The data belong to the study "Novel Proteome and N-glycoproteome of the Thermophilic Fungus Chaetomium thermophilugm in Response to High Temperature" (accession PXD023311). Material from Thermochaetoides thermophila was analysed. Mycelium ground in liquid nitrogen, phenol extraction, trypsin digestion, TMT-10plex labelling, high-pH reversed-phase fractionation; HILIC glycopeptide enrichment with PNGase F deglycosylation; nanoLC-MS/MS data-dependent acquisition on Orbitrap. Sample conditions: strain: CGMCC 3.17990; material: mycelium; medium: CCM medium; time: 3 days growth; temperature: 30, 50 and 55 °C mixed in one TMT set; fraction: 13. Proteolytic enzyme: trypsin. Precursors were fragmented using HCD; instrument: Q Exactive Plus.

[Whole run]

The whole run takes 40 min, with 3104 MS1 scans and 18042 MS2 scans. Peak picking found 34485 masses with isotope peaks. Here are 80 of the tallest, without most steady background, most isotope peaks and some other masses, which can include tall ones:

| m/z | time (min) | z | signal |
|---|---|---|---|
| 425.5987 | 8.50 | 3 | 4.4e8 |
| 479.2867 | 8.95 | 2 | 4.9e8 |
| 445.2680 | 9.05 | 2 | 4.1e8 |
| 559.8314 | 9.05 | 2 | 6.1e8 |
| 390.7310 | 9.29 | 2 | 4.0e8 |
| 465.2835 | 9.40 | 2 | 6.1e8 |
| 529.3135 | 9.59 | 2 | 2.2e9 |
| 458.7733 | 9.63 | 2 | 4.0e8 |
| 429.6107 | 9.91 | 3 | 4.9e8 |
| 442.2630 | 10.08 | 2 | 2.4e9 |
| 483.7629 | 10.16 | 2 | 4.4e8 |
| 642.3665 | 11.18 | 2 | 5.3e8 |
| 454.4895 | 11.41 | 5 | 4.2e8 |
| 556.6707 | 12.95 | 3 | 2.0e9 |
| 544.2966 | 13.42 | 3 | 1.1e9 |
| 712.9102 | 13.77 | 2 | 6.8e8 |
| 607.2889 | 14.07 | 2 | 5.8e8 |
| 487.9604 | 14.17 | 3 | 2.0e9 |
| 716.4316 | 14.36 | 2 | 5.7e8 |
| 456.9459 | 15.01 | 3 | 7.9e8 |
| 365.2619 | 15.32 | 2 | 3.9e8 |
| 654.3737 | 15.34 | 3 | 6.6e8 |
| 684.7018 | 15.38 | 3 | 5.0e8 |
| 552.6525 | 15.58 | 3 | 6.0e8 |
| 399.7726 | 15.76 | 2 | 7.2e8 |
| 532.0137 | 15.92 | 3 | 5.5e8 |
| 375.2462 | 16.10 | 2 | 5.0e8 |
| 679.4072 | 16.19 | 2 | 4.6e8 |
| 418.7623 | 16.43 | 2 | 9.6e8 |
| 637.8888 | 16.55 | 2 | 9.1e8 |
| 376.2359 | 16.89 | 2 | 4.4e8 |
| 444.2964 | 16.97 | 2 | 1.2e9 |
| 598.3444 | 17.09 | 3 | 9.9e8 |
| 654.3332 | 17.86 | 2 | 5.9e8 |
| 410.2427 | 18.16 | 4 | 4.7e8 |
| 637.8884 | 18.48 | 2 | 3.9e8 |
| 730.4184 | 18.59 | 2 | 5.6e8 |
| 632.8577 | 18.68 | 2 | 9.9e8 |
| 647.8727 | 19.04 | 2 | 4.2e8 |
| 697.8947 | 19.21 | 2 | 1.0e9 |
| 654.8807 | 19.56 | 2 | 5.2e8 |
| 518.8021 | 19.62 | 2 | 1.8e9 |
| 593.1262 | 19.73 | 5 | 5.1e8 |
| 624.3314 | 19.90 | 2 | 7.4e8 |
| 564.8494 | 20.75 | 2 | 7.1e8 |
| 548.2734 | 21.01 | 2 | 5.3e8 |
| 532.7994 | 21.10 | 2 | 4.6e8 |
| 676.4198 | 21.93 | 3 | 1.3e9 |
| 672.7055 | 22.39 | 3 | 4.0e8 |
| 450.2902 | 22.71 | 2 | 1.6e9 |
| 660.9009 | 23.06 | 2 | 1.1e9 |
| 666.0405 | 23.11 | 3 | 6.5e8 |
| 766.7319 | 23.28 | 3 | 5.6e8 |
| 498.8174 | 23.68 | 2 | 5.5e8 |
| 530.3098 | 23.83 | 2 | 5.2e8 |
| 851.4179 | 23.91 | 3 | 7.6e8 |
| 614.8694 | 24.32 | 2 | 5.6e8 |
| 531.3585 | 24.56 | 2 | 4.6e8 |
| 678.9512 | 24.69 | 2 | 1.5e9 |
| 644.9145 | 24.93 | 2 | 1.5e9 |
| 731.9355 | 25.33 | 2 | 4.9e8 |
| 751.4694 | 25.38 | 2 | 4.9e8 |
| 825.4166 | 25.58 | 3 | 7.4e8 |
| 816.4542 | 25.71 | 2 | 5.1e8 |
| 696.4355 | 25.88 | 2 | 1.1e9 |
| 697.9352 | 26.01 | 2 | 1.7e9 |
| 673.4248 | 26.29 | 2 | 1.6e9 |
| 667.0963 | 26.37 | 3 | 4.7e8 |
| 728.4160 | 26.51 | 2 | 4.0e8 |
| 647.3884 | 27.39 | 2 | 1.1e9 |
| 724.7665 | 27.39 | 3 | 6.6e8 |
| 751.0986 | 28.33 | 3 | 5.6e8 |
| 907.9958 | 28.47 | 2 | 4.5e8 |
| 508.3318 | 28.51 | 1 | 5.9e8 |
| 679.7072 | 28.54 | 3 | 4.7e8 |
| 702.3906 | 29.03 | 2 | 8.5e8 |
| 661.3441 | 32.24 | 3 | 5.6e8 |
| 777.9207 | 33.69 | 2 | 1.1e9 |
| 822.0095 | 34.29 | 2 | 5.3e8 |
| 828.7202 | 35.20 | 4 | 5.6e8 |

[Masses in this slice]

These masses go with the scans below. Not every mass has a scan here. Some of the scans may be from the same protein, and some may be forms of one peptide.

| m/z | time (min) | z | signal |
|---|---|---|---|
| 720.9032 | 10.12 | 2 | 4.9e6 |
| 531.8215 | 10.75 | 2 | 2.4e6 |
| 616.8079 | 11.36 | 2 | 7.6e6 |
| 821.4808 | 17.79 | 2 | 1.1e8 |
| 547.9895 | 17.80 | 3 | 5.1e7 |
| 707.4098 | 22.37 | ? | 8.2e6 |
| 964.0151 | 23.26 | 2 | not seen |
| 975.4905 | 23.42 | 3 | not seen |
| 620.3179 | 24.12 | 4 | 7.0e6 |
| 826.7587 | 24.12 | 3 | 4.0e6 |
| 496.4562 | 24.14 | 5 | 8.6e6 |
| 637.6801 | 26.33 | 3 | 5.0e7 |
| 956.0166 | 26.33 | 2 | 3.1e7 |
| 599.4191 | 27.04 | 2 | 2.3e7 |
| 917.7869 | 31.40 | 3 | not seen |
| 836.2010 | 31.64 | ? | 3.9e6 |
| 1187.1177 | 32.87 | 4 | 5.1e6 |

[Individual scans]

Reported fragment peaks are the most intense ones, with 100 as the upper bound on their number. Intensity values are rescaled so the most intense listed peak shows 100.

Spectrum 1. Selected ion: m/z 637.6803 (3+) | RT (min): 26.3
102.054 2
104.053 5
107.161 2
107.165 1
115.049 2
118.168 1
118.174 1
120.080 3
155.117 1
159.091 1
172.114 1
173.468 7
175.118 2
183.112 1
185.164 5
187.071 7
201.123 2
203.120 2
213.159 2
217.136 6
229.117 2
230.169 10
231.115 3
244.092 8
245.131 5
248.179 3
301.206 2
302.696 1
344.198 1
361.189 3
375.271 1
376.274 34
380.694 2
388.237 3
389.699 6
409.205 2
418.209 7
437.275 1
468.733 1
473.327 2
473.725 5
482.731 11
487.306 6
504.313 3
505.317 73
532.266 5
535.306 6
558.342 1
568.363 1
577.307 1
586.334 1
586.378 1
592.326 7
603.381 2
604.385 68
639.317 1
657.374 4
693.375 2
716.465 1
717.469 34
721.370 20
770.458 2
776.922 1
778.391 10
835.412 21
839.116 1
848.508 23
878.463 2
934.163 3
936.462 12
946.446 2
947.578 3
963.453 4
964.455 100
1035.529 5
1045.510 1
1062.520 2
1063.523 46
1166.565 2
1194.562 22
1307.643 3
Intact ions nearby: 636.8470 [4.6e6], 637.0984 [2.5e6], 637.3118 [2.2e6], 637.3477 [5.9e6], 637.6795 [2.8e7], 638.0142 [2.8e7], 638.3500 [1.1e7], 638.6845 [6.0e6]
Ranked matches:
- [TMT6plex]-ASFGEGGEVMLVEK[TMT6plex], probability 0.99
Protein: Acetyl-CoA hydrolase (CTHT_0015140, G0S1X1, Chaetomium thermophilum)
Interpreted peaks: {"imm E": 102.054, "imm M": 104.053, "GG internal": 115.049, "imm F": 120.080, "LV-CO internal": 185.164, "GE internal": 187.071, "EV-CO internal": 201.123, "VM-CO internal": 203.120, "LV internal": 213.159, "ML-CO internal": 217.136, "EV internal": 229.117, "intact tag": 230.169, "VM internal": 231.115, "GEG internal": 244.092, "ML internal": 245.131, "b(1)": 301.206, "y(3)(2+)": 302.696, "VML internal": 344.198, "y(1)": 376.274, "b(2)": 388.237, "y(2)-H2O": 487.306, "y(2)": 505.317, "b(3)": 535.306, "y(3)-H2O": 586.378, "b(4)": 592.326, "y(3)": 604.385, "a(5)": 693.375, "y(4)": 717.469, "b(5)": 721.370, "b(6)": 778.391, "b(7)": 835.412, "y(5)": 848.508, "a(8)": 936.462, "b(8)-H2O": 946.446, "y(6)": 947.578, "b(8)": 964.455, "a(9)": 1035.529, "b(9)-H2O": 1045.510, "b(9)": 1063.523, "a(10)": 1166.565, "b(10)": 1194.562, "b(11)": 1307.643}

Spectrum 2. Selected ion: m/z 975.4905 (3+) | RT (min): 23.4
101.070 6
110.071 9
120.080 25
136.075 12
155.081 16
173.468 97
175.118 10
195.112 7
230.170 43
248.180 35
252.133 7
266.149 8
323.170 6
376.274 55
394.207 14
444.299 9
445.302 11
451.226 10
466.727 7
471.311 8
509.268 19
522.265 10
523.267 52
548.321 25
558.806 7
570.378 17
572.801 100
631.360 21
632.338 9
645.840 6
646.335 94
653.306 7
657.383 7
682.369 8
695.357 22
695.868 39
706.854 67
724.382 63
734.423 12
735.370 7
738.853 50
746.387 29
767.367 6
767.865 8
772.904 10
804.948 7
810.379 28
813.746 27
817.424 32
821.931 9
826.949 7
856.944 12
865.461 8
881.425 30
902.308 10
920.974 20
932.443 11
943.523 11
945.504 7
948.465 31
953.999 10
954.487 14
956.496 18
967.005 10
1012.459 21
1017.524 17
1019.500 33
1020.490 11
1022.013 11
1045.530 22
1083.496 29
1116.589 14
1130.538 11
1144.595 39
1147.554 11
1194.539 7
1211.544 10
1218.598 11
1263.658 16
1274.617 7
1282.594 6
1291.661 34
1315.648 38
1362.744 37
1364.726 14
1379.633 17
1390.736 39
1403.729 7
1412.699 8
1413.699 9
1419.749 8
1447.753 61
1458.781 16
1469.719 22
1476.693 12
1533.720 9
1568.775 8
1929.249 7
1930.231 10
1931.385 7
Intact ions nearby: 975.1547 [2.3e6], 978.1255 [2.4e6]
Ranked matches:
- [TMT6plex]-RC[Carbamidomethyl]EEAGIVFVGPPAQAMADM[Oxidation]GDK[TMT6plex] as its M+1 isotope, probability 0.99
Protein: Acetyl-CoA hydrolase (CTHT_0015140, G0S1X1, Chaetomium thermophilum)
Interpreted peaks: {"imm Q": 101.070, "imm F": 120.080, "GP internal": 155.081, "PP internal": 195.112, "intact tag": 230.170, "GPP internal": 252.133, "y(3)-NH3(2+)": 266.149, "GPPA internal": 323.170, "y(1)": 376.274, "PPAQ internal": 394.207, "b(6)(2+)": 466.727, "b(7)(2+)": 523.267, "y(3)": 548.321, "b(8)(2+)": 572.801, "y(4)-CH4SO": 631.360, "b(9)(2+)": 646.335, "y(4)": 695.357, "b(10)(2+)": 695.868, "y(12)-CH4SO(2+)": 706.854, "b(11)(2+)": 724.382, "y(12)(2+)": 738.853, "y(5)-CH4SO": 746.387, "y(13)(2+)": 767.367, "y(13)(2+) iso1": 767.865, "b(12)(2+)": 772.904, "y(5)": 810.379, "y(6)-CH4SO": 817.424, "b(14)(2+)": 856.944, "y(6)": 881.425, "b(15)(2+)": 920.974, "b(6)": 932.443, "y(7)-CH4SO": 948.465, "b(16)(2+)": 956.496, "y(7)": 1012.459, "a(7)": 1017.524, "y(8)-CH4SO": 1019.500, "b(17)(2+)": 1022.013, "b(7)": 1045.530, "y(8)": 1083.496, "b(8)": 1144.595, "y(9)-CH4SO": 1147.554, "y(9)-NH3": 1194.539, "y(9)": 1211.544, "y(10)-CH4SO": 1218.598, "y(10)": 1282.594, "b(9)": 1291.661, "y(11)-CH4SO": 1315.648, "a(10)": 1362.744, "y(11)": 1379.633, "b(10)": 1390.736, "y(12)-CH4SO": 1412.699, "y(12)-CH4SO iso1": 1413.699, "a(11)": 1419.749, "b(11)": 1447.753, "y(13)-CH4SO": 1469.719, "y(12)": 1476.693, "y(13)": 1533.720}

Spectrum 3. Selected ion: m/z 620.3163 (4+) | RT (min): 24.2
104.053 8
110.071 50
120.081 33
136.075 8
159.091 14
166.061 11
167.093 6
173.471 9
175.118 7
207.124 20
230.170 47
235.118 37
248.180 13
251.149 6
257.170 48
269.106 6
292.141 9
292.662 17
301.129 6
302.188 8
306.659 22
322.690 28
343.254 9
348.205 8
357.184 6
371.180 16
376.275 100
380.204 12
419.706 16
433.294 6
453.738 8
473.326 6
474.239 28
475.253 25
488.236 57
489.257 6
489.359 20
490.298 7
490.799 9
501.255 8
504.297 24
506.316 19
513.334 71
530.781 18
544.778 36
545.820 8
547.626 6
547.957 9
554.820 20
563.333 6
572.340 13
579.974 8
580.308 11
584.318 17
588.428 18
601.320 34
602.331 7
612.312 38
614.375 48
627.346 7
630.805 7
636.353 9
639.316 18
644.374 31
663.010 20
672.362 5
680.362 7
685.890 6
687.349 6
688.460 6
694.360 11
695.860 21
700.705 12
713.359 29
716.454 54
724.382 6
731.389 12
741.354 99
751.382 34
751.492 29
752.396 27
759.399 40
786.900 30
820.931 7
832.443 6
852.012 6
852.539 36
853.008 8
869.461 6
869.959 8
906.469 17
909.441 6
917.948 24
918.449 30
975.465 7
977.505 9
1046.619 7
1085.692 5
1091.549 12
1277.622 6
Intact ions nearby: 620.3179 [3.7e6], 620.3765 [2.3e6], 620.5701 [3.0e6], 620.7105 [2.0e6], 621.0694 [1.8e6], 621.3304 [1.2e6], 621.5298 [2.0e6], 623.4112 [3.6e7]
Ranked matches:
- [TMT6plex]-GMGHEPHLLWNAFDMHK[TMT6plex], probability 0.99
Protein: Acetyl-CoA hydrolase (CTHT_0015140, G0S1X1, Chaetomium thermophilum)
Interpreted peaks: {"imm M": 104.053, "imm H": 110.071, "imm F": 120.081, "imm W": 159.091, "PH-CO internal": 207.124, "intact tag": 230.170, "PH internal": 235.118, "HL internal": 251.149, "y(2)(2+)": 257.170, "MH internal": 269.106, "WN internal": 301.129, "b(4)(2+)": 306.659, "y(3)(2+)": 322.690, "PHL internal": 348.205, "b(5)(2+)": 371.180, "y(1)": 376.275, "y(4)(2+)": 380.204, "b(6)(2+)": 419.706, "y(5)(2+)": 453.738, "b(3)": 475.253, "b(7)(2+)": 488.236, "y(6)(2+)": 489.257, "b(11)(3+)": 501.255, "y(2)": 513.334, "b(8)(2+)": 544.778, "y(11)(3+)": 547.626, "y(11)(3+) iso1": 547.957, "y(12)(3+)": 579.974, "y(12)(3+) iso1": 580.308, "a(4)": 584.318, "b(9)(2+)": 601.320, "b(4)": 612.312, "y(3)-NH3": 627.346, "y(8)-NH3(2+)": 630.805, "y(8)(2+)": 639.316, "y(3)": 644.374, "y(9)-NH3(2+)": 687.349, "b(10)(2+)": 694.360, "y(9)(2+)": 695.860, "a(5)": 713.359, "b(5)": 741.354, "b(11)(2+)": 751.382, "y(10)(2+)": 752.396, "y(4)": 759.399, "b(12)(2+)": 786.900, "y(11)(2+)": 820.931, "y(12)(2+)": 869.461, "y(12)(2+) iso1": 869.959, "y(5)": 906.469, "b(14)-NH3(2+)": 909.441, "b(14)(2+)": 917.948, "b(14)(2+) iso1": 918.449, "b(7)": 975.465, "y(6)": 977.505, "y(7)": 1091.549, "y(8)": 1277.622}

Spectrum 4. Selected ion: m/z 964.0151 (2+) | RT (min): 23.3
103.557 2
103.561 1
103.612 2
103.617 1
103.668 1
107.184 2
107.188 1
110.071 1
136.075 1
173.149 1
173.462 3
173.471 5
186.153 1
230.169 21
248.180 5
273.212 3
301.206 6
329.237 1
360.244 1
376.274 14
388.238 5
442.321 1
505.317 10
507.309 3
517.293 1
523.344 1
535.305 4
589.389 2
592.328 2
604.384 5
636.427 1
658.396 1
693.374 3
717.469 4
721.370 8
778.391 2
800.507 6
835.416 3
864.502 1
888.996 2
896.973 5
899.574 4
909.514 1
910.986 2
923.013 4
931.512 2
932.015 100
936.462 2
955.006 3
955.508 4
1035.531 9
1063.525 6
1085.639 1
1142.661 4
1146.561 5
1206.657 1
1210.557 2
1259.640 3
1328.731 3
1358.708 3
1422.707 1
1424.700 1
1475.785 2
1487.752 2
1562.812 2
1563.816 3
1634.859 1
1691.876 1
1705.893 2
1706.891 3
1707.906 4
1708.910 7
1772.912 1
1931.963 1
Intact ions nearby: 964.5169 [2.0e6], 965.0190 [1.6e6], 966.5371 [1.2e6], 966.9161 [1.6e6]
Compared with scan 1, this peptide measures about 16.00 Da heavier. Recurring here: scan 1's b(5), b(6), b(7), b(9), y(1), y(2), y(3) and y(4). Moved by the same mass: that scan's b(10) to 1210.557, y(5) to 864.502.
Ranked matches:
- [TMT6plex]-ASFGEGGEVM[Oxidation]LVEK[TMT6plex], probability 0.99
Protein: Acetyl-CoA hydrolase (CTHT_0015140, G0S1X1, Chaetomium thermophilum)
Interpreted peaks: {"intact tag": 230.169, "a(1)": 273.212, "b(1)": 301.206, "a(2)": 360.244, "y(1)": 376.274, "b(2)": 388.238, "y(2)": 505.317, "a(3)": 507.309, "b(3)-H2O": 517.293, "b(3)": 535.305, "b(4)": 592.328, "y(3)": 604.384, "a(5)": 693.374, "y(4)": 717.469, "b(5)": 721.370, "b(6)": 778.391, "y(5)-CH4SO": 800.507, "b(7)": 835.416, "y(5)": 864.502, "y(6)-CH4SO": 899.574, "p-CH4SO(2+)": 932.015, "p-H2O(2+)": 955.006, "p-NH3(2+)": 955.508, "a(9)": 1035.531, "b(9)": 1063.525, "y(8)-CH4SO": 1085.639, "y(9)-CH4SO": 1142.661, "b(10)-CH4SO": 1146.561, "y(9)": 1206.657, "b(10)": 1210.557, "b(11)-CH4SO": 1259.640, "y(11)-CH4SO": 1328.731, "b(12)-CH4SO": 1358.708, "b(12)": 1422.707, "y(12)-CH4SO": 1475.785, "b(13)-CH4SO": 1487.752, "y(13)-CH4SO": 1562.812, "y(13)-CH4SO iso1": 1563.816}

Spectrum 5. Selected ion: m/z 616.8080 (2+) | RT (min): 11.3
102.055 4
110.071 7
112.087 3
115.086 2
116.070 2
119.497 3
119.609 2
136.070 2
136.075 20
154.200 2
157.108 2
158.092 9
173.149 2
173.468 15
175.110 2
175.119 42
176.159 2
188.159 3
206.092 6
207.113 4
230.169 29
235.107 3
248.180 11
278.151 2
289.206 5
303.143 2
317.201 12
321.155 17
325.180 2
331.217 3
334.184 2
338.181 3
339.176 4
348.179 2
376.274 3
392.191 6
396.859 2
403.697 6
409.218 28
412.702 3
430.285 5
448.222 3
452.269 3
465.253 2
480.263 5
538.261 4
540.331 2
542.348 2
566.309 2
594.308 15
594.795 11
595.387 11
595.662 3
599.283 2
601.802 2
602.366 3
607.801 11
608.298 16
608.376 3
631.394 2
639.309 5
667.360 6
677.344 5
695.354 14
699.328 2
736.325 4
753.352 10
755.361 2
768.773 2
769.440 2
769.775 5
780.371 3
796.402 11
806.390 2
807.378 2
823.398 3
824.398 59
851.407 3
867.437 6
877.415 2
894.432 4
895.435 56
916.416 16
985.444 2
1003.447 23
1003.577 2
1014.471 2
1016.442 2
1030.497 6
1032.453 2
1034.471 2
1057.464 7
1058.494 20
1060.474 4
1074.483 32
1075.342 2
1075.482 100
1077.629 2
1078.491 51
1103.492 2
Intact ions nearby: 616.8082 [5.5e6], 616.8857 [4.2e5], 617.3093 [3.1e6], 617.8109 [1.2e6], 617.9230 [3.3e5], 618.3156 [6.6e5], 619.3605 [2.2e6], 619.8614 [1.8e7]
Ranked matches:
- [TMT6plex]-SYNTEAYR, probability 0.99
Protein: L-lactate dehydrogenase (cytochrome) (CTHT_0003700, G0RZP5, Chaetomium thermophilum)
Interpreted peaks: {"imm E": 102.055, "imm R-NH3": 112.087, "imm Y": 136.075, "y(1)-H2O": 157.108, "y(1)-NH3": 158.092, "y(1)": 175.119, "AY-CO internal": 207.113, "intact tag": 230.169, "AY internal": 235.107, "a(1)": 289.206, "b(1)": 317.201, "y(2)-NH3": 321.155, "y(2)": 338.181, "y(3)-NH3": 392.191, "y(3)": 409.218, "a(2)": 452.269, "b(2)": 480.263, "y(4)": 538.261, "a(3)": 566.309, "b(3)": 594.308, "p-H2O(2+)": 607.801, "p-NH3(2+)": 608.298, "y(5)": 639.309, "a(4)": 667.360, "b(4)-H2O": 677.344, "b(4)": 695.354, "y(6)-NH3": 736.325, "y(6)": 753.352, "a(5)": 796.402, "b(5)-H2O": 806.390, "b(5)": 824.398, "a(6)": 867.437, "b(6)-H2O": 877.415, "b(6)": 895.435, "y(7)": 916.416, "a(7)": 1030.497, "b(7)": 1058.494}

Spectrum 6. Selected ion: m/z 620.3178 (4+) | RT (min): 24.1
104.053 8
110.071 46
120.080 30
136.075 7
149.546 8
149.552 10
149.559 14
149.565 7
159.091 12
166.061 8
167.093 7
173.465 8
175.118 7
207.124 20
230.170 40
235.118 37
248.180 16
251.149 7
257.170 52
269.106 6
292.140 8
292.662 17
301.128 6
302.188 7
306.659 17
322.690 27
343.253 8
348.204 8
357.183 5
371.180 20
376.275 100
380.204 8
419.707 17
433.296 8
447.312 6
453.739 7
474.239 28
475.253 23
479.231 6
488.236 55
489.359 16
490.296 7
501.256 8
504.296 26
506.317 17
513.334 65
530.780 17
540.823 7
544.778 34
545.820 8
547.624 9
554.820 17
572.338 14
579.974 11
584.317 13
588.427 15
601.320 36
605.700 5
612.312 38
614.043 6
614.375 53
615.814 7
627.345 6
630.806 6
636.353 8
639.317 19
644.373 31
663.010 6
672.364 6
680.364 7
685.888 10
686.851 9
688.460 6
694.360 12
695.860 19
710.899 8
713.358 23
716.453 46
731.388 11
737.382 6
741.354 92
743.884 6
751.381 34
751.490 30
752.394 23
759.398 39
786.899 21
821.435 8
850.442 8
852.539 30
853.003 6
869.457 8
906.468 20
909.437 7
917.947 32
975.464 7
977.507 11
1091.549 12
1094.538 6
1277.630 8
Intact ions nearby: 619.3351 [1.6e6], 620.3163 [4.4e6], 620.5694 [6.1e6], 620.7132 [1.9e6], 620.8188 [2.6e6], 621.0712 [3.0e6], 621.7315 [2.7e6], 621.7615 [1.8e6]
Same precursor as scan 3 and at about the same time. The peaks in common include that scan's y(7), y(8), y(8)(2+), y(9)(2+), y(10)(2+), y(11)(3+), y(12)(2+) and y(12)(3+).
Ranked matches:
- [TMT6plex]-GMGHEPHLLWNAFDMHK[TMT6plex], probability 0.99
Protein: Acetyl-CoA hydrolase (CTHT_0015140, G0S1X1, Chaetomium thermophilum)
Interpreted peaks: {"imm M": 104.053, "imm H": 110.071, "imm F": 120.080, "imm W": 159.091, "PH-CO internal": 207.124, "intact tag": 230.170, "PH internal": 235.118, "HL internal": 251.149, "y(2)(2+)": 257.170, "MH internal": 269.106, "WN internal": 301.128, "b(4)(2+)": 306.659, "y(3)(2+)": 322.690, "PHL internal": 348.204, "b(5)(2+)": 371.180, "y(1)": 376.275, "y(4)(2+)": 380.204, "b(6)(2+)": 419.707, "y(5)(2+)": 453.739, "b(3)": 475.253, "b(7)-H2O(2+)": 479.231, "b(7)(2+)": 488.236, "b(11)(3+)": 501.256, "y(2)": 513.334, "b(8)(2+)": 544.778, "y(11)(3+)": 547.624, "y(12)(3+)": 579.974, "a(4)": 584.317, "b(9)(2+)": 601.320, "b(4)": 612.312, "p-H2O(4+)": 615.814, "y(3)-NH3": 627.345, "y(8)-NH3(2+)": 630.806, "y(8)(2+)": 639.317, "y(3)": 644.373, "y(9)-H2O(2+)": 686.851, "b(10)(2+)": 694.360, "y(9)(2+)": 695.860, "a(5)": 713.358, "b(5)": 741.354, "y(10)-NH3(2+)": 743.884, "b(11)(2+)": 751.381, "y(10)(2+)": 752.394, "y(4)": 759.398, "b(12)(2+)": 786.899, "y(12)(2+)": 869.457, "y(5)": 906.468, "b(14)-NH3(2+)": 909.437, "b(14)(2+)": 917.947, "b(7)": 975.464, "y(6)": 977.507, "y(7)": 1091.549, "y(8)": 1277.630}

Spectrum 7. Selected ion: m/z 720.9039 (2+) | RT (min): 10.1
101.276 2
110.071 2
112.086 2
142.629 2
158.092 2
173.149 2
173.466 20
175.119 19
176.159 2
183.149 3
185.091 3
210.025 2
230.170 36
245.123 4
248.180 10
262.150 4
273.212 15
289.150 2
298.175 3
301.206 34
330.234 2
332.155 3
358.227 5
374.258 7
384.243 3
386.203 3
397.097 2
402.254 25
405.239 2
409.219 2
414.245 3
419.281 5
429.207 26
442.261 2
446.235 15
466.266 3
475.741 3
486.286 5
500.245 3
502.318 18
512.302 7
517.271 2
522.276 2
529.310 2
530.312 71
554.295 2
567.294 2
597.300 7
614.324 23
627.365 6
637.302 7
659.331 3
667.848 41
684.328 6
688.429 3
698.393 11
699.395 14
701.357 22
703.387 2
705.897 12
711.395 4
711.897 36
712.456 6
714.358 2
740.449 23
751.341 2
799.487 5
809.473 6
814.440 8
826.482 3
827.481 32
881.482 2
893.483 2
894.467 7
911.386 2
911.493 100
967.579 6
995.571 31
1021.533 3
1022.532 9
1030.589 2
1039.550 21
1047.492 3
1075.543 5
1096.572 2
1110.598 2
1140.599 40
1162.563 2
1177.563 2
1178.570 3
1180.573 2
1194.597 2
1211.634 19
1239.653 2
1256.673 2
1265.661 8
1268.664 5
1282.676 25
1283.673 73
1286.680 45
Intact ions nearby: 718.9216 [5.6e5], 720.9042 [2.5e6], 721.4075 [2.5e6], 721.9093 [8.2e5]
Ranked matches:
- [TMT6plex]-ATQPISPAPSSR, probability 0.99
Protein: WD40 domain-containing protein (CTHT_0026240, G0S6C2, Chaetomium thermophilum)
Interpreted peaks: {"imm R-NH3": 112.086, "y(1)-NH3": 158.092, "y(1)": 175.119, "SP internal": 185.091, "intact tag": 230.170, "y(2)-NH3": 245.123, "y(2)": 262.150, "a(1)": 273.212, "PIS internal": 298.175, "b(1)": 301.206, "y(3)-NH3": 332.155, "a(2)": 374.258, "b(2)-H2O": 384.243, "b(2)": 402.254, "y(4)-NH3": 429.207, "y(4)": 446.235, "PISPA internal": 466.266, "y(5)-NH3": 500.245, "a(3)": 502.318, "b(3)-H2O": 512.302, "y(5)": 517.271, "b(3)": 530.312, "y(6)-NH3": 597.300, "y(6)": 614.324, "b(4)": 627.365, "y(7)-NH3": 684.328, "y(7)": 701.357, "p-H2O(2+)": 711.897, "a(5)": 712.456, "b(5)": 740.449, "a(6)": 799.487, "b(6)-H2O": 809.473, "y(8)": 814.440, "b(6)": 827.481, "y(9)-H2O": 893.483, "y(9)-NH3": 894.467, "y(9)": 911.493, "a(8)": 967.579, "b(8)": 995.571, "y(10)-H2O": 1021.533, "y(10)-NH3": 1022.532, "y(10)": 1039.550, "y(11)": 1140.599}

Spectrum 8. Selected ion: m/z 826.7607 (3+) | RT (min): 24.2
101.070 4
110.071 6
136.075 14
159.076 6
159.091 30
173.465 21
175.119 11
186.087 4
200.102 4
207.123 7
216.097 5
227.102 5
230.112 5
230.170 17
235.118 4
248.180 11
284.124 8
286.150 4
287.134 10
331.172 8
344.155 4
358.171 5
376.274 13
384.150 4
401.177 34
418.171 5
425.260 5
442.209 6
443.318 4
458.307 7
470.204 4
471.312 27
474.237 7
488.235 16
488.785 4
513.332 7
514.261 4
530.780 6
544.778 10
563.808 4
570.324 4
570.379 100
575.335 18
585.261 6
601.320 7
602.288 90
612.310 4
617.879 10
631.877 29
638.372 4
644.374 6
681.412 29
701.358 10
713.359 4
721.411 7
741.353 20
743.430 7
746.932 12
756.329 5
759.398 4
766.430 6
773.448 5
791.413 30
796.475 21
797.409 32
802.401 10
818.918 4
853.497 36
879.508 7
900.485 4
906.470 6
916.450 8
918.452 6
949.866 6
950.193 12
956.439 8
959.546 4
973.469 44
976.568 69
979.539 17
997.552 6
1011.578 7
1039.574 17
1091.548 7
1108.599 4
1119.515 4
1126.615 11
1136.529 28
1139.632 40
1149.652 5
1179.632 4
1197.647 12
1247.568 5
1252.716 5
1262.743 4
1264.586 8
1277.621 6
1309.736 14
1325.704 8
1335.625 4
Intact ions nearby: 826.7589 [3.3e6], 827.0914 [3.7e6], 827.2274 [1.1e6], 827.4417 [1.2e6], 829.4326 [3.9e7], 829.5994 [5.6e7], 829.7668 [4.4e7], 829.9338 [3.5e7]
The same neutral mass as scan 6, at another charge and at about the same time. Shared peaks include scan 6's b(9)(2+), y(1), y(2), y(3), y(4), y(5), y(7) and y(8).
Ranked matches:
- [TMT6plex]-GMGHEPHLLWNAFDMHK[TMT6plex], probability 0.90
Protein: Acetyl-CoA hydrolase (CTHT_0015140, G0S1X1, Chaetomium thermophilum)
Interpreted peaks: {"imm H": 110.071, "imm W": 159.091, "intact tag": 230.170, "y(1)": 376.274, "b(7)(2+)": 488.235, "y(2)": 513.332, "b(8)(2+)": 544.778, "b(9)(2+)": 601.320, "b(4)": 612.310, "y(3)": 644.374, "a(5)": 713.359, "b(5)": 741.353, "y(4)": 759.398, "y(5)": 906.470, "y(7)": 1091.548, "y(8)": 1277.621}

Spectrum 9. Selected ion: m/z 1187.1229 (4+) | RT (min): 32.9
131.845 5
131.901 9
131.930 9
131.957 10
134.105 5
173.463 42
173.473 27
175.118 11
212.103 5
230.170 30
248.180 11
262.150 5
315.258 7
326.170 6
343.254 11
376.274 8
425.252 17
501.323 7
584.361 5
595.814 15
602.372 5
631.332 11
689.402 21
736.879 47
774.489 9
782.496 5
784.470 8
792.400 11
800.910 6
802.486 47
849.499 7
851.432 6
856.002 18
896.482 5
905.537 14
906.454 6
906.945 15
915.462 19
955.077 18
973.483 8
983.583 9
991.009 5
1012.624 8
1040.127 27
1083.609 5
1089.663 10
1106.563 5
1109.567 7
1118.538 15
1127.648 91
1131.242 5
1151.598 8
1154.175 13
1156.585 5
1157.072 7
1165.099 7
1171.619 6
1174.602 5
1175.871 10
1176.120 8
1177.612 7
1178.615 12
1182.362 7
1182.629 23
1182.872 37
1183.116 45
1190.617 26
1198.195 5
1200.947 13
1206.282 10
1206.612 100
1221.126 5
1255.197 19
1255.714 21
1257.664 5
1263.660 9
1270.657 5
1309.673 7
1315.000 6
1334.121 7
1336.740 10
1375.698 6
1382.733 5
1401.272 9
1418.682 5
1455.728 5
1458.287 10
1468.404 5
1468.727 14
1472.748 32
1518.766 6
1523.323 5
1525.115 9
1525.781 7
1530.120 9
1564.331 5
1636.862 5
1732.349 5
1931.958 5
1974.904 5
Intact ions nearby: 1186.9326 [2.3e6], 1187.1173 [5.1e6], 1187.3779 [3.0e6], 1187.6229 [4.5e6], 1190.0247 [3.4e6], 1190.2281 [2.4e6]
Ranked matches:
- [TMT6plex]-IGTTSIPIDPEK[TMT6plex]VVGIVESDYQDQTQPNAPEDETSK[TMT6plex]R as its M+1 isotope, probability 0.99
Protein: Acetyl-CoA hydrolase (CTHT_0015140, G0S1X1, Chaetomium thermophilum)
Interpreted peaks: {"y(1)": 175.118, "PN internal": 212.103, "intact tag": 230.170, "a(1)": 315.258, "PID internal": 326.170, "b(1)": 343.254, "y(5)(2+)": 425.252, "b(3)": 501.323, "b(4)-H2O": 584.361, "y(8)(2+)": 595.814, "b(4)": 602.372, "y(9)(2+)": 631.332, "b(5)": 689.402, "y(11)(2+)": 736.879, "a(6)": 774.489, "PEK[TMT6plex]VV internal": 782.496, "b(6)-H2O": 784.470, "y(12)-NH3(2+)": 792.400, "y(12)(2+)": 800.910, "b(6)": 802.486, "y(5)": 849.499, "y(13)(2+)": 851.432, "b(12)(2+)": 856.002, "b(13)(2+)": 905.537, "y(14)-H2O(2+)": 906.454, "y(14)-NH3(2+)": 906.945, "y(14)(2+)": 915.462, "b(14)(2+)": 955.077, "b(15)(2+)": 983.583, "b(8)": 1012.624, "b(16)(2+)": 1040.127, "b(17)(2+)": 1089.663, "y(17)(2+)": 1118.538, "b(9)": 1127.648, "y(26)(3+)": 1131.242, "b(18)(2+)": 1154.175, "p-H2O(4+)": 1182.362, "y(8)": 1190.617, "y(28)(3+)": 1206.612, "y(31)(3+)": 1315.000, "b(21)(2+)": 1336.740, "y(10)": 1375.698, "y(23)(2+)": 1418.682, "y(11)-NH3": 1455.728, "b(23)(2+)": 1458.287, "y(11)": 1472.748, "b(25)-NH3(2+)": 1564.331, "b(26)(2+)": 1636.862}

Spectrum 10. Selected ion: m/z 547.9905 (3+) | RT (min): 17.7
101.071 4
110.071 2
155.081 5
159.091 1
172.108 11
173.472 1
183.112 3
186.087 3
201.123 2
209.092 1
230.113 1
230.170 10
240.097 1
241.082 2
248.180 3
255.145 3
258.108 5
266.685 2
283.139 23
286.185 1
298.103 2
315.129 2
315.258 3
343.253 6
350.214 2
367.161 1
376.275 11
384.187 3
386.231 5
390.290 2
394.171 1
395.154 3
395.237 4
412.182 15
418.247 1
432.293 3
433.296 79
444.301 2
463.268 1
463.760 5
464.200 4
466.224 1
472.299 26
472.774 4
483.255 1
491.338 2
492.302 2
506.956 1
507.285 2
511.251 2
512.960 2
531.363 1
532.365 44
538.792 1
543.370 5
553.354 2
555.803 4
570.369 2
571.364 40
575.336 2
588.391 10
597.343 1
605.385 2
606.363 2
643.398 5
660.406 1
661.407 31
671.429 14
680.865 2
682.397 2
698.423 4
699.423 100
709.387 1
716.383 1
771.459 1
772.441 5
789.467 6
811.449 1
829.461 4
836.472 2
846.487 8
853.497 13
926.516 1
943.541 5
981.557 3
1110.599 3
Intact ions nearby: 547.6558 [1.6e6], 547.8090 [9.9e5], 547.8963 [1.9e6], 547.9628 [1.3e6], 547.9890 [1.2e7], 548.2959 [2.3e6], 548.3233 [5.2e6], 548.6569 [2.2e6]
Ranked matches:
- [TMT6plex]-IEVQPGQEVGK[TMT6plex], probability 0.99
Protein: Acetyl-CoA hydrolase (CTHT_0015140, G0S1X1, Chaetomium thermophilum)
Interpreted peaks: {"imm Q": 101.071, "PG internal": 155.081, "GQ internal": 186.087, "QE-CO internal": 230.113, "intact tag": 230.170, "QE-H2O internal": 240.097, "QE internal": 258.108, "y(3)(2+)": 266.685, "QPG internal": 283.139, "GQE internal": 315.129, "a(1)": 315.258, "b(1)": 343.253, "y(1)": 376.275, "y(5)-H2O(2+)": 386.231, "y(5)(2+)": 395.237, "PGQE internal": 412.182, "y(2)": 433.296, "a(2)": 444.301, "y(7)-H2O(2+)": 463.268, "y(7)-NH3(2+)": 463.760, "b(2)": 472.299, "PGQEV internal": 511.251, "y(3)": 532.365, "a(3)": 543.370, "b(3)-H2O": 553.354, "b(3)": 571.364, "y(4)-H2O": 643.398, "y(4)": 661.407, "a(4)": 671.429, "b(4)-NH3": 682.397, "b(4)": 699.423, "y(5)-H2O": 771.459, "y(5)-NH3": 772.441, "y(5)": 789.467, "y(6)-NH3": 829.461, "b(6)-NH3": 836.472, "y(6)": 846.487, "b(6)": 853.497, "y(7)-NH3": 926.516, "y(7)": 943.541, "b(7)": 981.557, "b(8)": 1110.599}

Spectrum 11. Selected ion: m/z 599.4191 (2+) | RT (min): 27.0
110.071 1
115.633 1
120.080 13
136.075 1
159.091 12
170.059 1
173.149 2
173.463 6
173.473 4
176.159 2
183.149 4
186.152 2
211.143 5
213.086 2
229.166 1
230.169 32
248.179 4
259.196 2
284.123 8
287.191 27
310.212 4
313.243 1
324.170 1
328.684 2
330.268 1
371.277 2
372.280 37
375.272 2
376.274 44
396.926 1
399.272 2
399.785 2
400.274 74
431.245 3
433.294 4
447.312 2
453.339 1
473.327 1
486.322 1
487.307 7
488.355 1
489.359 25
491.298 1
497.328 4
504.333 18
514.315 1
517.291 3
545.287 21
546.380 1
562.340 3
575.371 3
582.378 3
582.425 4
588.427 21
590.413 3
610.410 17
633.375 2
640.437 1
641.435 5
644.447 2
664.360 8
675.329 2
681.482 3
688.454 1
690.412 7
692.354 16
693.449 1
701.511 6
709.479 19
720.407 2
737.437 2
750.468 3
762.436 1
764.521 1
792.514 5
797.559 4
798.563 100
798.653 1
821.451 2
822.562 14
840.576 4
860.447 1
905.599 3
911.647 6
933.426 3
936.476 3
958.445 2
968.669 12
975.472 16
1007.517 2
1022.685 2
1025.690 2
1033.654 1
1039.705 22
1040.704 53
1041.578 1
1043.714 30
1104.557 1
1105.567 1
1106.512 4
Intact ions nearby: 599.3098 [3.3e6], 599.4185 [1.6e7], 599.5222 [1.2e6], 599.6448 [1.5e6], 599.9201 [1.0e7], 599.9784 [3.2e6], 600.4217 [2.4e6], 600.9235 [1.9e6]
Ranked matches:
- [TMT6plex]-GLPIVLK[TMT6plex], probability 0.99
Protein: L-lactate dehydrogenase (cytochrome) (CTHT_0003700, G0RZP5, Chaetomium thermophilum)
Interpreted peaks: {"LP-CO internal": 183.149, "LP internal": 211.143, "intact tag": 230.169, "a(1)": 259.196, "b(1)": 287.191, "PIV internal": 310.212, "a(2)": 372.280, "y(1)": 376.274, "y(5)(2+)": 399.785, "b(2)": 400.274, "y(2)": 489.359, "b(3)": 497.328, "y(3)": 588.427, "p-H2O(2+)": 590.413, "b(4)": 610.410, "a(5)": 681.482, "y(4)": 701.511, "b(5)": 709.479, "y(5)": 798.563, "b(6)": 822.562, "y(6)": 911.647}
Probably mixed in: [TMT6plex]-SNNFPADMWQK[TMT6plex]/3 at m/z 599.31, with b(2) 431.245, y(2) 504.333, b(3) 545.287, y(3) 690.412, b(4) 692.354, y(4) 821.451, b(6) 860.447, y(5) 936.476, b(7) 975.472, y(6) 1007.517, b(8) 1106.512

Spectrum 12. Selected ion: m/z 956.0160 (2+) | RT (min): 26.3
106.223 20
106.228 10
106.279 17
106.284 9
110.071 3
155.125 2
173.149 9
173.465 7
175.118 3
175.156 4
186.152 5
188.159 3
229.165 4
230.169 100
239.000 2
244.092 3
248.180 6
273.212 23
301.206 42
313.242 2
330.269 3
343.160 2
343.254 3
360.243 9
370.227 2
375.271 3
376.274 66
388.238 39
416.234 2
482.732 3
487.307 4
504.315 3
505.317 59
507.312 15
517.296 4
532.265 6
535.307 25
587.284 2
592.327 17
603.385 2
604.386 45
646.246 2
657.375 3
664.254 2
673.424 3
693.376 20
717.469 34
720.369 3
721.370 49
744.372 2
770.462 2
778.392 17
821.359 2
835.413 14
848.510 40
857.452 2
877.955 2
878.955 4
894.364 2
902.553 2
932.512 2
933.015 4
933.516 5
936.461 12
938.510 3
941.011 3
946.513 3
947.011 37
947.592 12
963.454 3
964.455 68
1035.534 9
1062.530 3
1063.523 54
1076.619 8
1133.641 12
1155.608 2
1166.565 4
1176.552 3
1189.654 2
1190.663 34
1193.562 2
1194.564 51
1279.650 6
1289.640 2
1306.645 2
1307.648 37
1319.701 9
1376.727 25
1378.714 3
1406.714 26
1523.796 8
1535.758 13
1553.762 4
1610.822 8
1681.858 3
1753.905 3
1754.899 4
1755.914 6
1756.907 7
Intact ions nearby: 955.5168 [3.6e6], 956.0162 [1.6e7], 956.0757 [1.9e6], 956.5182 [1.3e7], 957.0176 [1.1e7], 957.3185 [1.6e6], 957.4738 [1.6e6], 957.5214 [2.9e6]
Same neutral mass as scan 1, in a different charge state and at about the same time. The peaks in common include that scan's b(9), b(10), b(11), y(1), y(2), y(3), y(4) and y(5).
Ranked matches:
- [TMT6plex]-ASFGEGGEVMLVEK[TMT6plex], probability 0.99
Protein: Acetyl-CoA hydrolase (CTHT_0015140, G0S1X1, Chaetomium thermophilum)
Interpreted peaks: {"intact tag": 230.169, "GEG internal": 244.092, "a(1)": 273.212, "b(1)": 301.206, "GGEV internal": 343.160, "a(2)": 360.243, "b(2)-H2O": 370.227, "y(1)": 376.274, "b(2)": 388.238, "y(2)-H2O": 487.307, "y(2)": 505.317, "a(3)": 507.312, "b(3)-H2O": 517.296, "b(3)": 535.307, "b(4)": 592.327, "y(3)": 604.386, "a(5)": 693.376, "y(4)": 717.469, "b(5)": 721.370, "b(6)": 778.392, "b(7)": 835.413, "y(5)": 848.510, "a(8)": 936.461, "p-H2O(2+)": 947.011, "b(8)": 964.455, "a(9)": 1035.534, "b(9)": 1063.523, "y(7)": 1076.619, "y(8)": 1133.641, "a(10)": 1166.565, "b(10)-H2O": 1176.552, "y(9)": 1190.663, "b(10)": 1194.564, "a(11)": 1279.650, "b(11)-H2O": 1289.640, "b(11)": 1307.648, "y(10)": 1319.701, "y(11)": 1376.727, "a(12)": 1378.714, "b(12)": 1406.714, "y(12)": 1523.796, "b(13)": 1535.758, "y(13)": 1610.822}

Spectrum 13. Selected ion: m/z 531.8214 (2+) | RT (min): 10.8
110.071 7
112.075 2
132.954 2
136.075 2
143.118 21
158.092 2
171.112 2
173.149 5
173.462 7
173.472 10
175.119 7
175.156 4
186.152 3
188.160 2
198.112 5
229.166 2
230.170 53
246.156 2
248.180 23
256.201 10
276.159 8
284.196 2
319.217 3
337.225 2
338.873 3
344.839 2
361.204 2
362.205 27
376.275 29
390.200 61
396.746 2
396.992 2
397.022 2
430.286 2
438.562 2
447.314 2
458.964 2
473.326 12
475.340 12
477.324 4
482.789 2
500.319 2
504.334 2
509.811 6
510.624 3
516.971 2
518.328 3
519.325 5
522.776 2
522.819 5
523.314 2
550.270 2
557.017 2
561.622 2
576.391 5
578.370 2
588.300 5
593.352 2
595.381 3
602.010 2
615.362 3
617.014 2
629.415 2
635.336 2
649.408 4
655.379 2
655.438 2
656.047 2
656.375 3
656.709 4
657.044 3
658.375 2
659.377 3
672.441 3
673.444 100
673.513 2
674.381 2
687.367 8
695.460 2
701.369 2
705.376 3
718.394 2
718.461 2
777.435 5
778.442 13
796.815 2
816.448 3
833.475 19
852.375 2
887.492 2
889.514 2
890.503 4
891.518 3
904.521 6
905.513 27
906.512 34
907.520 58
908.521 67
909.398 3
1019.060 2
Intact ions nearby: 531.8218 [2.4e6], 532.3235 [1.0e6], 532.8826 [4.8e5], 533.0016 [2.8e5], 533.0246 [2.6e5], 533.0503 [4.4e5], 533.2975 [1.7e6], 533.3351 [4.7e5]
Ranked matches: no confident match

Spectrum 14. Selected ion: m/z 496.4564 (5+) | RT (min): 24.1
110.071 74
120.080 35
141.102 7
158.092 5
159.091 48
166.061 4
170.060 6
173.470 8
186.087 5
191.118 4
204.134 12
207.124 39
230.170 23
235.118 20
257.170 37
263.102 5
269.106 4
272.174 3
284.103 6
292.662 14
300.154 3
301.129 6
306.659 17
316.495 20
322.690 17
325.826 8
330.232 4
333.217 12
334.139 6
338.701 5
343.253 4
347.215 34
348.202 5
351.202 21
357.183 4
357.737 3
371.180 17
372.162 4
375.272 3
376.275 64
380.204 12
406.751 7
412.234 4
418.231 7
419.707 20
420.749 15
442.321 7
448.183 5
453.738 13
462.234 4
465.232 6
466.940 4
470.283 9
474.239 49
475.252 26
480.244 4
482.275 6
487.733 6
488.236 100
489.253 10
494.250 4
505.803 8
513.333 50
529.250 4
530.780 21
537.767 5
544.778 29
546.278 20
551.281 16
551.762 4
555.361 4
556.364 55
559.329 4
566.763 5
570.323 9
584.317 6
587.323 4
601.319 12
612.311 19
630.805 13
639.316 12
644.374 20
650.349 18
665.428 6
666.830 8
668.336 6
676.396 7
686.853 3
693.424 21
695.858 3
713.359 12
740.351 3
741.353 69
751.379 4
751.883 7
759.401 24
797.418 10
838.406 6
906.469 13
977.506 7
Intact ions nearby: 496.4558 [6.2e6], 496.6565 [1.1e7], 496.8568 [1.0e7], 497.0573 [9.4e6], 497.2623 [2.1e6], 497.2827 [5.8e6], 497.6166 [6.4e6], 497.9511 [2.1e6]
The same neutral mass as scan 6, at another charge and at about the same time. Recurring here: scan 6's y(3)(2+), y(4), y(4)(2+), y(5), y(5)(2+), y(6), y(8)(2+) and y(9)(2+).
Ranked matches:
- [TMT6plex]-GMGHEPHLLWNAFDMHK[TMT6plex], probability 0.99
Protein: Acetyl-CoA hydrolase (CTHT_0015140, G0S1X1, Chaetomium thermophilum)
Interpreted peaks: {"imm H": 110.071, "imm F": 120.080, "NA-CO internal": 158.092, "imm W": 159.091, "NA internal": 186.087, "PH-CO internal": 207.124, "intact tag": 230.170, "PH internal": 235.118, "y(2)(2+)": 257.170, "FD internal": 263.102, "MH internal": 269.106, "WN internal": 301.129, "b(4)(2+)": 306.659, "y(3)(2+)": 322.690, "b(7)(3+)": 325.826, "AFD internal": 334.139, "PHL internal": 348.202, "b(5)(2+)": 371.180, "y(1)": 376.275, "y(4)(2+)": 380.204, "b(2)": 418.231, "b(6)(2+)": 419.707, "NAFD internal": 448.183, "y(5)(2+)": 453.738, "b(3)": 475.252, "b(7)(2+)": 488.236, "y(6)(2+)": 489.253, "y(2)": 513.333, "y(7)-NH3(2+)": 537.767, "b(8)(2+)": 544.778, "y(7)(2+)": 546.278, "a(4)": 584.317, "b(9)(2+)": 601.319, "b(4)": 612.311, "y(8)-NH3(2+)": 630.805, "y(8)(2+)": 639.316, "y(3)": 644.374, "y(9)-H2O(2+)": 686.853, "y(9)(2+)": 695.858, "a(5)": 713.359, "b(5)": 741.353, "b(11)(2+)": 751.379, "b(11)(2+) iso1": 751.883, "y(4)": 759.401, "b(6)": 838.406, "y(5)": 906.469, "y(6)": 977.506}

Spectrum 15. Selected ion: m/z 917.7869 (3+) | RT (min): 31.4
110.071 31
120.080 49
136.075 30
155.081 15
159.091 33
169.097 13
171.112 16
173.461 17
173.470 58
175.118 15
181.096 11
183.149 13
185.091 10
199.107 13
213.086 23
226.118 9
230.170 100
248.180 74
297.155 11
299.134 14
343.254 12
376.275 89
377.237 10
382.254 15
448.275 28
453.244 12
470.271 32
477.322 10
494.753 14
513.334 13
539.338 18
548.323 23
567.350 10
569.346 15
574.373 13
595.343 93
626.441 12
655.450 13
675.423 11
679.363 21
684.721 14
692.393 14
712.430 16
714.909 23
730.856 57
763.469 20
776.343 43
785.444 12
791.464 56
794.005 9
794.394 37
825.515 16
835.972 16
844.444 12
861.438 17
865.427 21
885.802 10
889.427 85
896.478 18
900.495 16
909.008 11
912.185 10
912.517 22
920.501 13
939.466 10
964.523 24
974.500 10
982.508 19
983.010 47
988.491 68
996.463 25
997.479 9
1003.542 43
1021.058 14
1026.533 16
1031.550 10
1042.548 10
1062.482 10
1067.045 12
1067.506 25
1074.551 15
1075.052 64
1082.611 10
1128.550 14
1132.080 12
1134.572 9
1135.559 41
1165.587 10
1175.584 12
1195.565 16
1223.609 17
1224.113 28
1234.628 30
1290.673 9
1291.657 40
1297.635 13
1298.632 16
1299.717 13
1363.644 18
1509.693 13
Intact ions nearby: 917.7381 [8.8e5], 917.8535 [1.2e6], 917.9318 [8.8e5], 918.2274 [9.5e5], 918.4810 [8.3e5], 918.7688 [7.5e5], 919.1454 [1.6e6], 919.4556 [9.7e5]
Ranked matches:
- [TMT6plex]-C[Carbamidomethyl]EEAGIVFVGPPAQAMADMGDK[TMT6plex], probability 0.99
Protein: Acetyl-CoA hydrolase (CTHT_0015140, G0S1X1, Chaetomium thermophilum)
Interpreted peaks: {"imm F": 120.080, "intact tag": 230.170, "PAQ internal": 297.155, "y(1)": 376.275, "y(3)": 548.323, "y(4)": 679.363, "y(12)(2+)": 730.856, "b(5)": 776.343, "y(5)": 794.394, "a(6)": 861.438, "y(6)": 865.427, "b(6)": 889.427, "b(7)": 988.491, "y(7)": 996.463, "y(8)": 1067.506, "b(8)": 1135.559, "y(9)": 1195.565, "b(9)": 1234.628, "b(10)": 1291.657, "y(11)": 1363.644}

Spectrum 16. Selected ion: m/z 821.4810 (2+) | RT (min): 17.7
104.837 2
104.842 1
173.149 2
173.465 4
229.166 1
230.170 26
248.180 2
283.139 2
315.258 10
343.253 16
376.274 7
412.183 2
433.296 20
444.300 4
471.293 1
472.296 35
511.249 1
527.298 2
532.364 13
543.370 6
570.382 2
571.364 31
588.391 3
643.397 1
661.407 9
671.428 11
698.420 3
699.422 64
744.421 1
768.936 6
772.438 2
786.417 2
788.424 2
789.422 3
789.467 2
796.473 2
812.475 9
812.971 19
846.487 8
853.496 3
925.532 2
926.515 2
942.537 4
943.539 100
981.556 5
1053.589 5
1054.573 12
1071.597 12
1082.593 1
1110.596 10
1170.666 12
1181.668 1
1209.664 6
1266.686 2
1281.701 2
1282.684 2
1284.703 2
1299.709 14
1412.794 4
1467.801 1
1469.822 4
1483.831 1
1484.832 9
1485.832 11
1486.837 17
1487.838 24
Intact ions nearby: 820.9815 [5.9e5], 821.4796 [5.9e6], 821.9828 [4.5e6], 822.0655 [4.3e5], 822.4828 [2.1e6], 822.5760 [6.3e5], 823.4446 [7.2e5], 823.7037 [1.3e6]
The same neutral mass as scan 10, at another charge and at about the same time. The peaks in common include that scan's b(8), y(1), y(2), y(3), y(4), y(5), y(6) and y(7).
Ranked matches:
- [TMT6plex]-IEVQPGQEVGK[TMT6plex], probability 0.99
Protein: Acetyl-CoA hydrolase (CTHT_0015140, G0S1X1, Chaetomium thermophilum)
Interpreted peaks: {"intact tag": 230.170, "QPG internal": 283.139, "a(1)": 315.258, "b(1)": 343.253, "y(1)": 376.274, "PGQE internal": 412.183, "y(2)": 433.296, "a(2)": 444.300, "b(2)": 472.296, "PGQEV internal": 511.249, "y(8)-H2O(2+)": 527.298, "y(3)": 532.364, "a(3)": 543.370, "b(3)": 571.364, "y(4)-H2O": 643.397, "y(4)": 661.407, "a(4)": 671.428, "b(4)": 699.422, "y(5)-NH3": 772.438, "y(5)": 789.467, "b(5)": 796.473, "p-H2O(2+)": 812.475, "p-NH3(2+)": 812.971, "y(6)": 846.487, "b(6)": 853.496, "y(7)-H2O": 925.532, "y(7)-NH3": 926.515, "y(7)": 943.539, "b(7)": 981.556, "y(8)-H2O": 1053.589, "y(8)-NH3": 1054.573, "y(8)": 1071.597, "b(8)": 1110.596, "y(9)": 1170.666, "a(9)": 1181.668, "b(9)": 1209.664, "b(10)": 1266.686, "y(10)-H2O": 1281.701, "y(10)-NH3": 1282.684, "y(10)": 1299.709}

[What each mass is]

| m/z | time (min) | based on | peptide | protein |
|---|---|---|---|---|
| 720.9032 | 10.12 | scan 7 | [TMT6plex]-ATQPISPAPSSR | WD40 domain-containing protein (G0S6C2) |
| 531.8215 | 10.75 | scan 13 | not assigned | - |
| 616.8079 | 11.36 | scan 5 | [TMT6plex]-SYNTEAYR | L-lactate dehydrogenase (cytochrome) (G0RZP5) |
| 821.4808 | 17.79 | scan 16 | [TMT6plex]-IEVQPGQEVGK[TMT6plex] | Acetyl-CoA hydrolase (G0S1X1) |
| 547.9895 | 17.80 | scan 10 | [TMT6plex]-IEVQPGQEVGK[TMT6plex] | Acetyl-CoA hydrolase (G0S1X1) |
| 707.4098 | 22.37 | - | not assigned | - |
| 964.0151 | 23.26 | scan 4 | [TMT6plex]-ASFGEGGEVM[Oxidation]LVEK[TMT6plex] | Acetyl-CoA hydrolase (G0S1X1) |
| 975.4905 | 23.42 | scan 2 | [TMT6plex]-RC[Carbamidomethyl]EEAGIVFVGPPAQAMADM[Oxidation]GDK[TMT6plex] as its M+1 isotope | Acetyl-CoA hydrolase (G0S1X1) |
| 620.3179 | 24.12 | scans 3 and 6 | [TMT6plex]-GMGHEPHLLWNAFDMHK[TMT6plex] | Acetyl-CoA hydrolase (G0S1X1) |
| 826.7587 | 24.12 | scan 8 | [TMT6plex]-GMGHEPHLLWNAFDMHK[TMT6plex] | Acetyl-CoA hydrolase (G0S1X1) |
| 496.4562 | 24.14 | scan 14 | [TMT6plex]-GMGHEPHLLWNAFDMHK[TMT6plex] | Acetyl-CoA hydrolase (G0S1X1) |
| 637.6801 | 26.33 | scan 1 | [TMT6plex]-ASFGEGGEVMLVEK[TMT6plex] | Acetyl-CoA hydrolase (G0S1X1) |
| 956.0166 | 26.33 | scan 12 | [TMT6plex]-ASFGEGGEVMLVEK[TMT6plex] | Acetyl-CoA hydrolase (G0S1X1) |
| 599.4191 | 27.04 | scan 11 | [TMT6plex]-GLPIVLK[TMT6plex] | L-lactate dehydrogenase (cytochrome) (G0RZP5) |
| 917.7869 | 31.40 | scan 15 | [TMT6plex]-C[Carbamidomethyl]EEAGIVFVGPPAQAMADMGDK[TMT6plex] | Acetyl-CoA hydrolase (G0S1X1) |
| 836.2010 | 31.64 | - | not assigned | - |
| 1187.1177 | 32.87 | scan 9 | [TMT6plex]-IGTTSIPIDPEK[TMT6plex]VVGIVESDYQDQTQPNAPEDETSK[TMT6plex]R as its M+1 isotope | Acetyl-CoA hydrolase (G0S1X1) |

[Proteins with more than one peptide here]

- Scans 1, 2, 3, 4, 6, 8, 9, 10, 12, 14, 15 and 16: 6 peptides of Acetyl-CoA hydrolase (CTHT_0015140, G0S1X1, Chaetomium thermophilum). These scans cover residues 215-251, 495-511, 784-806, 880-893 and 1337-1347 of its 1587 residues.
- Scans 5 and 11: 2 peptides of L-lactate dehydrogenase (cytochrome) (CTHT_0003700, G0RZP5, Chaetomium thermophilum). These scans cover residues 171-178 and 373-379 of its 544 residues.